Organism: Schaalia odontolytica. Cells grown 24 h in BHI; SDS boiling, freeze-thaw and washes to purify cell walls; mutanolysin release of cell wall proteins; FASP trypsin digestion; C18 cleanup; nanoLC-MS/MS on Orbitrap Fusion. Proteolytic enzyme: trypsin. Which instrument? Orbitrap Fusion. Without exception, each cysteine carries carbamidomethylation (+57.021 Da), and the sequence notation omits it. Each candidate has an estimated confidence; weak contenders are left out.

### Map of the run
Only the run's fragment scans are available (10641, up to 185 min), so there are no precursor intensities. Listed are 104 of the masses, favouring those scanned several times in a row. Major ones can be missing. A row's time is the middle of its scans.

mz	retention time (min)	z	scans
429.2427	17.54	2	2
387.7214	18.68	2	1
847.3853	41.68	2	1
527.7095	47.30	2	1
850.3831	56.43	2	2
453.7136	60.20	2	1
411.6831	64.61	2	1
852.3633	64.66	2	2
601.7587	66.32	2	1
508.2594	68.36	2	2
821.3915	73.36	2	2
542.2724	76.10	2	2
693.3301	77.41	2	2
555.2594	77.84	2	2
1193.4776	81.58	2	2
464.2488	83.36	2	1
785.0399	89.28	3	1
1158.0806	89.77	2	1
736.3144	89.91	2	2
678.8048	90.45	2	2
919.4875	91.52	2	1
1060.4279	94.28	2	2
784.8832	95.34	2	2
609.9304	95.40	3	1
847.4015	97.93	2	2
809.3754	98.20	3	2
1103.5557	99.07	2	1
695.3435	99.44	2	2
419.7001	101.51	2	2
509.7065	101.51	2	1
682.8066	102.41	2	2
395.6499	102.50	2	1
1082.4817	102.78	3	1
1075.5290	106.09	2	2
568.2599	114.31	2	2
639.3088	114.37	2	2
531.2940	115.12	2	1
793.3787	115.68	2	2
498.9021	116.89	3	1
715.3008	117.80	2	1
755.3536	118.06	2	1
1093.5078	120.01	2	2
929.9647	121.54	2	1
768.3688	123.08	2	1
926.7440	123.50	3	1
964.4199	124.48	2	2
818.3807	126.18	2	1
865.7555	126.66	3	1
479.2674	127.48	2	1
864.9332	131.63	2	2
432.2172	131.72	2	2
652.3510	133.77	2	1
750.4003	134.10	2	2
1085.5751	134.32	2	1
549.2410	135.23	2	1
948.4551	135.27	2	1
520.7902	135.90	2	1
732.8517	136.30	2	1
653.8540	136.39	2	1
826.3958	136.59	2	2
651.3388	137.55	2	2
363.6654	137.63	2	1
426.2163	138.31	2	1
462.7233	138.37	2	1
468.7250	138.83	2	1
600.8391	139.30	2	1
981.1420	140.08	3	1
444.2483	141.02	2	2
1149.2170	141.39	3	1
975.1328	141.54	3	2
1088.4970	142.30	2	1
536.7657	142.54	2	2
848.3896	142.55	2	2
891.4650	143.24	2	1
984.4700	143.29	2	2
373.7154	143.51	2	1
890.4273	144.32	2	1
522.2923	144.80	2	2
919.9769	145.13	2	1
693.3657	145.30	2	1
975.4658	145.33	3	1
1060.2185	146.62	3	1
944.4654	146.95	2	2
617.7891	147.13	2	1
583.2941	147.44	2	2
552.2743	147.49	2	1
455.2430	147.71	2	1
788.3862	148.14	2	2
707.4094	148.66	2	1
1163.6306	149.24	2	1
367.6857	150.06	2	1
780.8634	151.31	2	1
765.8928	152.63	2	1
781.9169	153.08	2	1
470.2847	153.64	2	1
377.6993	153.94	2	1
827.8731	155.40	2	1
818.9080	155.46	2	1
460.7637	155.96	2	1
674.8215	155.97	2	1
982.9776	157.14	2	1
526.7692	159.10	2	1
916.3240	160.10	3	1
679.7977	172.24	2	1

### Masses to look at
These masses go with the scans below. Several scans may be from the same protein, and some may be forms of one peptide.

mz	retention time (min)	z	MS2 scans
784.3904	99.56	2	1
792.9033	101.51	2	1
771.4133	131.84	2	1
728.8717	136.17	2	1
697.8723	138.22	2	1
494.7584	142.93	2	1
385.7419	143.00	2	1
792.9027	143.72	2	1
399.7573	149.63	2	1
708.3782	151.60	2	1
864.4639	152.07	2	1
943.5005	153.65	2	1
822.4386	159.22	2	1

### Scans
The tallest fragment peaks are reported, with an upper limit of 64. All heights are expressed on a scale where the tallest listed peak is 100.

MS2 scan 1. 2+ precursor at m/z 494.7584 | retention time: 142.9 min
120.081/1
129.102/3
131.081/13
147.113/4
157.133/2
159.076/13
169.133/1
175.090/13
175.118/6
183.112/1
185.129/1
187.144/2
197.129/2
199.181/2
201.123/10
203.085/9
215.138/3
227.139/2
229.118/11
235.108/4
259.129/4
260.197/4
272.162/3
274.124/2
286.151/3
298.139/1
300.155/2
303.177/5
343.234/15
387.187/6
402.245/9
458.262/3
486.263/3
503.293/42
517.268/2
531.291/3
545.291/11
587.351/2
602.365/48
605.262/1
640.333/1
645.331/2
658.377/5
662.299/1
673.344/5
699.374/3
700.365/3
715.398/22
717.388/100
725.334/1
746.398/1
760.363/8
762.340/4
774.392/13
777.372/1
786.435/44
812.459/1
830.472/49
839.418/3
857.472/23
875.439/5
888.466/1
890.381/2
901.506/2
Fragment matches: 147.113 (y1), 343.234 (y3), 458.262 (y4), 545.291 (y5), 658.377 (y6), 715.398 (y7), 786.435 (y8), 857.472 (y9), 203.085 (b2), 274.124 (b3), 129.102 (y1-H2O), 725.334 (b8-H2O), 175.090 (a2)
Top candidate: MAAGISDPVK - 0.99

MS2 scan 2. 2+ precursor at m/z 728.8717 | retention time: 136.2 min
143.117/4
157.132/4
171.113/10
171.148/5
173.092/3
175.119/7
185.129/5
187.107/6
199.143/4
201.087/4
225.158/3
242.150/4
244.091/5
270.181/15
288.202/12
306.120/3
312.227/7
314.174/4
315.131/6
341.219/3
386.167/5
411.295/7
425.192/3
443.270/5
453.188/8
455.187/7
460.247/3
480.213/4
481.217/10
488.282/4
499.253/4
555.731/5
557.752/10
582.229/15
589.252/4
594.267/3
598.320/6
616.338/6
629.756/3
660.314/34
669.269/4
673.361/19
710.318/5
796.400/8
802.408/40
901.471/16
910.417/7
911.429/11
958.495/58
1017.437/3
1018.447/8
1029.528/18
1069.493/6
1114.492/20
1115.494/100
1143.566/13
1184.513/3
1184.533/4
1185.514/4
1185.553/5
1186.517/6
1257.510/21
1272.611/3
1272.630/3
Fragment matches: 175.119 (y1), 460.247 (y4), 616.338 (y6), 673.361 (y7), 802.408 (y8), 901.471 (y9), 958.495 (y10), 1029.528 (y11), 1143.566 (y12), 1272.611 (y13), 185.129 (b2), 314.174 (b3), 499.253 (b5), 598.320 (y6-H2O), 157.132 (a2), 244.091 (internal EGG), 270.181 (internal VVA), 315.131 (internal AEN), 386.167 (internal AENA)
Top candidate: IAENAGVEGGVVADR - 0.99

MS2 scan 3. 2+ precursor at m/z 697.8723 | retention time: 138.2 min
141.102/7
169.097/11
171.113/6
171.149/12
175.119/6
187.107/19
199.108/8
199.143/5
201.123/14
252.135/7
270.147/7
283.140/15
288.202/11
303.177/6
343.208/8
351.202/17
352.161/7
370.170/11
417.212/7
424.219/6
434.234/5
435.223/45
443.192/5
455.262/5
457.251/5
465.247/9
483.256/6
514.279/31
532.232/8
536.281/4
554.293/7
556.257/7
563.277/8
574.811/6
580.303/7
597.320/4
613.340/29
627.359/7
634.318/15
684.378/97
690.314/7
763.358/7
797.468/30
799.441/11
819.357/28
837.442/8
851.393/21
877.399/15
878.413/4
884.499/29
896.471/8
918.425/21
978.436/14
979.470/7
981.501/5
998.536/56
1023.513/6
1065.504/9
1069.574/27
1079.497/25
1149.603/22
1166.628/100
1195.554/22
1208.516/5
Fragment matches: 175.119 (y1), 343.208 (y3), 457.251 (y4), 514.279 (y5), 613.340 (y6), 684.378 (y7), 797.468 (y8), 884.499 (y9), 998.536 (y10), 1069.574 (y11), 1166.628 (y12), 1149.603 (b12), 434.234 (y9-NH3++), 981.501 (y10-NH3), 574.811 (y12-H2O++), 201.123 (a2), 141.102 (internal PA-CO), 169.097 (internal PA), 171.113 (internal AV), 283.140 (internal PAN), 370.170 (internal PANS), 483.256 (internal PANSI), 554.293 (internal PANSIA)
Top candidate: DIPANSIAVGNPAR - 0.99

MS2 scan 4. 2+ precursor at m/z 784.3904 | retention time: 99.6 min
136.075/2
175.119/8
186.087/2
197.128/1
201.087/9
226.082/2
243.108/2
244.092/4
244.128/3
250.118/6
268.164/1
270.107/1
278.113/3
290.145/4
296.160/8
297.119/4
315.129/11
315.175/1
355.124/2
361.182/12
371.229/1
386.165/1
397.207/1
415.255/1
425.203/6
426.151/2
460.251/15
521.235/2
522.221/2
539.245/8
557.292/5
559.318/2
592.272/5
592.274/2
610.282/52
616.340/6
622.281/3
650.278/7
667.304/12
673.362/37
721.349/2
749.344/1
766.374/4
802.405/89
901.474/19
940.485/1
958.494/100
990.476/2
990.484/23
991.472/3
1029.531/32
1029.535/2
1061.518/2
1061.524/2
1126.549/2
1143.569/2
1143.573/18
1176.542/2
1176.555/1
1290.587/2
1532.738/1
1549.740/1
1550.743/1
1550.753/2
Relative to scan 2, this peptide measures about 111.04 Da heavier. Shared peaks include scan 2's y4, y6, y7, y8, y9, y10, y11 and y12. Moved by the same mass: that scan's b2 to 296.160 (b3 here), b3 to 425.203 (b4 here), b5 to 610.282 (b6 here).
Fragment matches: 175.119 (y1), 290.145 (y2), 361.182 (y3), 460.251 (y4), 559.318 (y5), 616.340 (y6), 673.362 (y7), 802.405 (y8), 901.474 (y9), 958.494 (y10), 1029.531 (y11), 1143.573 (y12), 296.160 (b3), 425.203 (b4), 539.245 (b5), 610.282 (b6), 667.304 (b7), 766.374 (b8), 940.485 (y10-H2O), 1126.549 (y12-NH3), 521.235 (b5-H2O), 522.221 (b5-NH3), 592.272 (b6-H2O), 650.278 (b7-NH3), 749.344 (b8-NH3), 197.128 (a2), 268.164 (a3), 397.207 (a4), 186.087 (internal NA), 201.087 (internal AE), 226.082 (internal EN-H2O), 243.108 (internal NAG), 244.092 (internal EN), 297.119 (internal AEN-H2O), 315.129 (internal AEN), 386.165 (internal AENA)
Top candidate: (pyro)-QIAENAGVEGGVVADR - 0.99

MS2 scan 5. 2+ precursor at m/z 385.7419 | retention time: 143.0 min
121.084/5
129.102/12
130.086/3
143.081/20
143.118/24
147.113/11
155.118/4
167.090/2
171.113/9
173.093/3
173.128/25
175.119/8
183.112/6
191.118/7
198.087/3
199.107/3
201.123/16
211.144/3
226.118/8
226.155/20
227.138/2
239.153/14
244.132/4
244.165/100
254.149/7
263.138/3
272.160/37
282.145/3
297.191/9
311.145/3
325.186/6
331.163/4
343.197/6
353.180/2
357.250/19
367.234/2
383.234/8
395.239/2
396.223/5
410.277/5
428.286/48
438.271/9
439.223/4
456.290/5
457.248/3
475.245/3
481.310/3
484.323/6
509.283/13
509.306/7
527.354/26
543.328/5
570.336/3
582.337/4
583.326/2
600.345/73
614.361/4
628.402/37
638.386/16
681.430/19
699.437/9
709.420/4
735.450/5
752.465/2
Fragment matches: 147.113 (y1), 244.165 (y2), 357.250 (y3), 428.286 (y4), 527.354 (y5), 628.402 (y6), 699.437 (y7), 143.081 (b2), 244.132 (b3), 343.197 (b4), 129.102 (y1-H2O), 130.086 (y1-NH3), 226.155 (y2-H2O), 227.138 (y2-NH3), 410.277 (y4-H2O), 681.430 (y7-H2O), 226.118 (b3-H2O), 325.186 (b4-H2O), 396.223 (b5-H2O), 509.306 (b6-H2O), 143.118 (internal VA-CO), 171.113 (internal VA), 173.093 (internal AT), 173.128 (internal TV-CO), 183.112 (internal TV-H2O), 201.123 (internal TV), 211.144 (internal LP), 254.149 (internal ATV-H2O), 272.160 (internal ATV)
Top candidate: AATVALPK - 0.99

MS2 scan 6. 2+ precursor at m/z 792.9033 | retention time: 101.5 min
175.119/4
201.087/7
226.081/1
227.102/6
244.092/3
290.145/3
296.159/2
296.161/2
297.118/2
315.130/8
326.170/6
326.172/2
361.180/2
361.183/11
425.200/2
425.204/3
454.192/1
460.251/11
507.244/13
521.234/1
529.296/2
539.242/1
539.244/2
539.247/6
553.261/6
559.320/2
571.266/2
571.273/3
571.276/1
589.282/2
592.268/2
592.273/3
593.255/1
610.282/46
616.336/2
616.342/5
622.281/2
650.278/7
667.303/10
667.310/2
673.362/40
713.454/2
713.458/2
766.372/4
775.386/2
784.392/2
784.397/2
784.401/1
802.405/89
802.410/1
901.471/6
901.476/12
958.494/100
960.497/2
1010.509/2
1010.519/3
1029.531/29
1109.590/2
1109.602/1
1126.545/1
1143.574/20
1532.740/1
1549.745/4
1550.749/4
Relative to scan 4, this peptide measures about 17.03 Da heavier. The peaks in common include scan 4's y5, y6, y7, y8, y9, y10, y11 and y12.
Fragment matches: 175.119 (y1), 290.145 (y2), 361.183 (y3), 460.251 (y4), 559.320 (y5), 616.342 (y6), 673.362 (y7), 802.405 (y8), 901.476 (y9), 958.494 (y10), 1029.531 (y11), 1143.574 (y12), 784.397 (y8-H2O), 1126.545 (y12-NH3), 296.161 (b3-NH3), 425.204 (b4-NH3), 539.247 (b5-NH3), 610.282 (b6-NH3), 667.303 (b7-NH3), 766.372 (b8-NH3), 784.392 (p-NH3++), 201.087 (internal AE), 226.081 (internal EN-H2O), 244.092 (internal EN), 297.118 (internal AEN-H2O), 315.130 (internal AEN)
Top candidate: QIAENAGVEGGVVADR - 0.99

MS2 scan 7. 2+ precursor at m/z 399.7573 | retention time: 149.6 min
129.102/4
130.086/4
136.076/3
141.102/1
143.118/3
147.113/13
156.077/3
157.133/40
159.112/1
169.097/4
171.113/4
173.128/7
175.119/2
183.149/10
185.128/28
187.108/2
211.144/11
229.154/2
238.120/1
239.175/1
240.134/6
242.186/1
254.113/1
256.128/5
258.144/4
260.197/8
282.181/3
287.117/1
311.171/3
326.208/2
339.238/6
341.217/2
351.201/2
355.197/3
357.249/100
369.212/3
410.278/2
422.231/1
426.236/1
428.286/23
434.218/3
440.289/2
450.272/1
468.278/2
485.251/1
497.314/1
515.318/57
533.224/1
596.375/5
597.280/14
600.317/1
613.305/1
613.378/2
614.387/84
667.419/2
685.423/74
Fragment matches: 147.113 (y1), 260.197 (y2), 357.249 (y3), 428.286 (y4), 515.318 (y5), 614.387 (y6), 685.423 (y7), 185.128 (b2), 129.102 (y1-H2O), 130.086 (y1-NH3), 242.186 (y2-H2O), 339.238 (y3-H2O), 410.278 (y4-H2O), 596.375 (y6-H2O), 667.419 (y7-H2O), 157.133 (a2), 141.102 (internal AP-CO), 143.118 (internal AV-CO), 159.112 (internal VS-CO), 169.097 (internal AP), 171.113 (internal AV), 183.149 (internal PL-CO), 187.108 (internal VS), 211.144 (internal PL), 238.120 (internal SAP-H2O), 240.134 (internal AVS-H2O), 256.128 (internal SAP), 258.144 (internal AVS), 282.181 (internal APL), 355.197 (internal VSAP), 369.212 (internal SAPL)
Top candidate: LAVSAPLK - 0.99

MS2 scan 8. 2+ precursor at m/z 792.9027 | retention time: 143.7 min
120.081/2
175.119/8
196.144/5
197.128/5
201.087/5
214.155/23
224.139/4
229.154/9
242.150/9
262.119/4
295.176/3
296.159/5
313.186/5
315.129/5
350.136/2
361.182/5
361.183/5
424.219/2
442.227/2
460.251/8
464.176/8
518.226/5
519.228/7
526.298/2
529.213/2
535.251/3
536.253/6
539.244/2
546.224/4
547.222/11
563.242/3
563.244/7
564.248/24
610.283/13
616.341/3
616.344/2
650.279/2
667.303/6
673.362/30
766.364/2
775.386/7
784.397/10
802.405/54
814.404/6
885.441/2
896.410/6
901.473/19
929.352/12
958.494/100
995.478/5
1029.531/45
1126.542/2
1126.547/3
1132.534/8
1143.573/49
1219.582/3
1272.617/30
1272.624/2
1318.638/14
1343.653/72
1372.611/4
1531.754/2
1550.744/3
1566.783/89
Same precursor as scan 6, but 42 min later. Recurring here: that scan's y4, y6, y7, y8, y9, y10, y11 and y12.
Fragment matches: 175.119 (y1), 361.183 (y3), 460.251 (y4), 616.341 (y6), 673.362 (y7), 802.405 (y8), 901.473 (y9), 958.494 (y10), 1029.531 (y11), 1143.573 (y12), 1272.617 (y13), 1343.653 (y14), 242.150 (b2), 313.186 (b3), 442.227 (b4), 1126.547 (y12-NH3), 224.139 (b2-H2O), 295.176 (b3-H2O), 296.159 (b3-NH3), 424.219 (b4-H2O), 539.244 (b5-NH3), 610.283 (b6-NH3), 667.303 (b7-NH3), 214.155 (a2), 201.087 (internal AE), 315.129 (internal AEN)
Top candidate: QIAENAGVEGGVVADR - 0.99

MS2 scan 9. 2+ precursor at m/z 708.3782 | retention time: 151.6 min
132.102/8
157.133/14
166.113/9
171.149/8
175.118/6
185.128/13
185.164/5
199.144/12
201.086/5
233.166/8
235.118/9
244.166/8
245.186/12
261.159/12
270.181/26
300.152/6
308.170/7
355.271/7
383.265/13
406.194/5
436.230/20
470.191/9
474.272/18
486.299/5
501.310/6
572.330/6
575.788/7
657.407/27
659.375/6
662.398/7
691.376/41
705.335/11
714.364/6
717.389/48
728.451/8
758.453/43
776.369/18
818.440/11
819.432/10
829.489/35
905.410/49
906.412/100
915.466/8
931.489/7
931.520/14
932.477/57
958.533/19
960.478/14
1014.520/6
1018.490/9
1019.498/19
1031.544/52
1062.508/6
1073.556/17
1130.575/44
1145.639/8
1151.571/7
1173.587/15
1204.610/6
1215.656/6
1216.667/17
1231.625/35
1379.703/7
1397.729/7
Fragment matches: 175.118 (y1), 501.310 (y4), 657.407 (y6), 758.453 (y7), 829.489 (y8), 958.533 (y9), 1073.556 (y10), 1130.575 (y11), 1231.625 (y12), 185.128 (b2), 157.133 (a2)
Top candidate: ALTGDEATGVNIVR - 0.99

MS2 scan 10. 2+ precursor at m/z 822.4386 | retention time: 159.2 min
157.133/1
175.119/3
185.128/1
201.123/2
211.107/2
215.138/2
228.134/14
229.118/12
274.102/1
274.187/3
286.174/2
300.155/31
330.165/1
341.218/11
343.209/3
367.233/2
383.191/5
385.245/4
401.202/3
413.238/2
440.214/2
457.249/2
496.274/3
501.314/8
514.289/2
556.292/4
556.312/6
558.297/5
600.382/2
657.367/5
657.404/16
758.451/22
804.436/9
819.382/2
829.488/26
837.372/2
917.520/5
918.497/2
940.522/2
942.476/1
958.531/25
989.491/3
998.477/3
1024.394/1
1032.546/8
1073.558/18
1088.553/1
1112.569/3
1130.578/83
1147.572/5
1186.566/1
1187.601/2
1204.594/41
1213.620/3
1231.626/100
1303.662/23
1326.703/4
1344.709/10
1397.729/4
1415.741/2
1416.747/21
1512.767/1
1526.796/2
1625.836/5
Relative to scan 9, this peptide measures about 228.12 Da heavier. Recurring here: that scan's y4, y6, y7, y8, y9, y10, y11 and y12. Shifted by that mass: scan 9's b2 to 413.238 (b4 here).
Fragment matches: 175.119 (y1), 274.187 (y2), 501.314 (y4), 600.382 (y5), 657.404 (y6), 758.451 (y7), 829.488 (y8), 958.531 (y9), 1073.558 (y10), 1130.578 (y11), 1231.626 (y12), 1344.709 (y13), 1415.741 (y14), 229.118 (b2), 300.155 (b3), 413.238 (b4), 514.289 (b5), 940.522 (y9-H2O), 1112.569 (y11-H2O), 1213.620 (y12-H2O), 1326.703 (y13-H2O), 1397.729 (y14-H2O), 1512.767 (y15-H2O), 211.107 (b2-H2O), 496.274 (b5-H2O), 201.123 (a2), 385.245 (a4), 157.133 (internal AL-CO), 185.128 (internal AL), 215.138 (internal LT), 228.134 (internal NI), 274.102 (internal TGD), 286.174 (internal ALT), 401.202 (internal DALT)
Top candidate: LDALTGDEATGVNIVR - 0.90

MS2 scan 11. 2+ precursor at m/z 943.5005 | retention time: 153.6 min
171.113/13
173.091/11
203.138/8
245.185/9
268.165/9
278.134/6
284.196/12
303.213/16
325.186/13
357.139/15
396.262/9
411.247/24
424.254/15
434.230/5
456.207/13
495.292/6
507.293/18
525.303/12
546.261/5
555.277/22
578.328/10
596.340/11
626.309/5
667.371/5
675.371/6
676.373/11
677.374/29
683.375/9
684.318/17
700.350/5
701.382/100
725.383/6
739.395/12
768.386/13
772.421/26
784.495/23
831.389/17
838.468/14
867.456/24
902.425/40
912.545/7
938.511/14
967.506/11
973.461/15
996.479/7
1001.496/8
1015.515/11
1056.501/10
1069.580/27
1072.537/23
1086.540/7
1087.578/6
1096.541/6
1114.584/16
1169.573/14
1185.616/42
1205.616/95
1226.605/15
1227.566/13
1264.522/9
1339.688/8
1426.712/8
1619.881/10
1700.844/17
Fragment matches: 278.134 (y3), 701.382 (y8), 772.421 (y9), 171.113 (b2), 284.196 (b3), 525.303 (b6), 739.395 (b8), 838.468 (b9), 967.506 (b10), 1114.584 (b11), 1185.616 (b12), 1339.688 (b14), 683.375 (y8-H2O), 507.293 (b6-H2O), 268.165 (internal LPG), 325.186 (internal PGLG), 357.139 (internal PGSD), 424.254 (internal PGLGV), 456.207 (internal PGSDV), 555.277 (internal PGSDVV)
Top candidate: AVLPGSDVVEFAPGLGVTAS - 0.99

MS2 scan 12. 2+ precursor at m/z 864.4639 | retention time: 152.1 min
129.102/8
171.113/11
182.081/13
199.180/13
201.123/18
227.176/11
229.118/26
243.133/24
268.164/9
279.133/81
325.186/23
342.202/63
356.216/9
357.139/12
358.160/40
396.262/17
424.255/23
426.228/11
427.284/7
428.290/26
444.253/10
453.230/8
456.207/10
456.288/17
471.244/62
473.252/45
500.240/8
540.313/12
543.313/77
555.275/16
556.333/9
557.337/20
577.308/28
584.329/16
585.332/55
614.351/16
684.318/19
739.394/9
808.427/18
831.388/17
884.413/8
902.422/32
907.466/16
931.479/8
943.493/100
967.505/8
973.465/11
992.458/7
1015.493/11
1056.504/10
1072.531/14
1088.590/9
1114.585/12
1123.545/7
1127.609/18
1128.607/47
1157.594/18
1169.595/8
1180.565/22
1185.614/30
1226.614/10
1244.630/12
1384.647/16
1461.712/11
Against scan 11, the neutral mass is about 158.07 Da lighter. Shared peaks include scan 11's b2, b8, b10, b11 and b12. Shifted by that mass: scan 11's y8 to 543.313 (y6 here), y9 to 614.351 (y7 here).
Fragment matches: 543.313 (y6), 614.351 (y7), 1088.590 (y11), 171.113 (b2), 739.394 (b8), 967.505 (b10), 1114.585 (b11), 1185.614 (b12), 201.123 (y2-H2O)
Top candidate: AVLPGSDVVEFAPGLGVT - 0.85 / another sequence or form - 0.15

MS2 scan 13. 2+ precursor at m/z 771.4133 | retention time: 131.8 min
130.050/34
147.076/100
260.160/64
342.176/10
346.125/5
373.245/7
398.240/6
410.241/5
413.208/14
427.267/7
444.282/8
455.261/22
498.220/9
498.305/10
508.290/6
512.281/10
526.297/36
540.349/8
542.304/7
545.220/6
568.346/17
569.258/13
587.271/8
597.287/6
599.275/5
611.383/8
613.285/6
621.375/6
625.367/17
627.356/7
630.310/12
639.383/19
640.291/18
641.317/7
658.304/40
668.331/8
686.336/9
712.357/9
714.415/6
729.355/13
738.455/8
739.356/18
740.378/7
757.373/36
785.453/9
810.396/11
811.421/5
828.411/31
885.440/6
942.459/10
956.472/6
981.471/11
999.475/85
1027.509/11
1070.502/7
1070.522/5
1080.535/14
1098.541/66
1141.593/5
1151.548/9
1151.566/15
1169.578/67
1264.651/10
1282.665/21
Fragment matches: 147.076 (y1), 260.160 (y2), 373.245 (y3), 444.282 (y4), 714.415 (y8), 785.453 (y9), 545.220 (b6), 658.304 (b7), 757.373 (b8), 828.411 (b9), 885.440 (b10), 942.459 (b11), 999.475 (b12), 1098.541 (b13), 1169.578 (b14), 1282.665 (b15), 130.050 (y1-NH3), 640.291 (b7-H2O), 739.356 (b8-H2O), 810.396 (b9-H2O), 981.471 (b12-H2O), 1080.535 (b13-H2O), 1151.566 (b14-H2O), 1264.651 (b15-H2O), 630.310 (a7), 1141.593 (a14), 346.125 (internal SEE)
Top candidate: AASEEGLVAGGGVALIQ - 0.99

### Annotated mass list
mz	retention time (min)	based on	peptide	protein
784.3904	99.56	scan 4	(pyro)-QIAENAGVEGGVVADR	groEL
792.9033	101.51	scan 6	QIAENAGVEGGVVADR	groEL
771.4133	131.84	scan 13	AASEEGLVAGGGVALIQ	groEL
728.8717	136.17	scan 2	IAENAGVEGGVVADR	groEL
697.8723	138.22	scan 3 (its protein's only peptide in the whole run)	DIPANSIAVGNPAR	Maltose acetyltransferase (A0A2I1I0S4) (rests on one peptide)
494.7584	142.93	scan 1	MAAGISDPVK	groEL
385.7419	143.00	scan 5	AATVALPK	groEL
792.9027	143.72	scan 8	QIAENAGVEGGVVADR	groEL
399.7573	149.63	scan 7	LAVSAPLK	groEL
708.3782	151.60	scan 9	ALTGDEATGVNIVR	groEL
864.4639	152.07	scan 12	AVLPGSDVVEFAPGLGVT	Methyltransferase (A0A0V8RXU9)
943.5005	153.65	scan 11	AVLPGSDVVEFAPGLGVTAS	Methyltransferase (A0A0V8RXU9)
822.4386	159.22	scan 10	LDALTGDEATGVNIVR	groEL

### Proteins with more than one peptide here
- Scans 1, 2, 4, 5, 6, 7, 8, 9, 10 and 13: 8 peptides of Chaperonin GroEL (groEL, A0A0V8RY89). These scans cover residues 403-467 and 488-497 of its 542 residues.
- Scans 11 and 12: 2 peptides of Methyltransferase (APY09_00635, A0A0V8RXU9). These scans cover residues 51-70 of its 273 residues.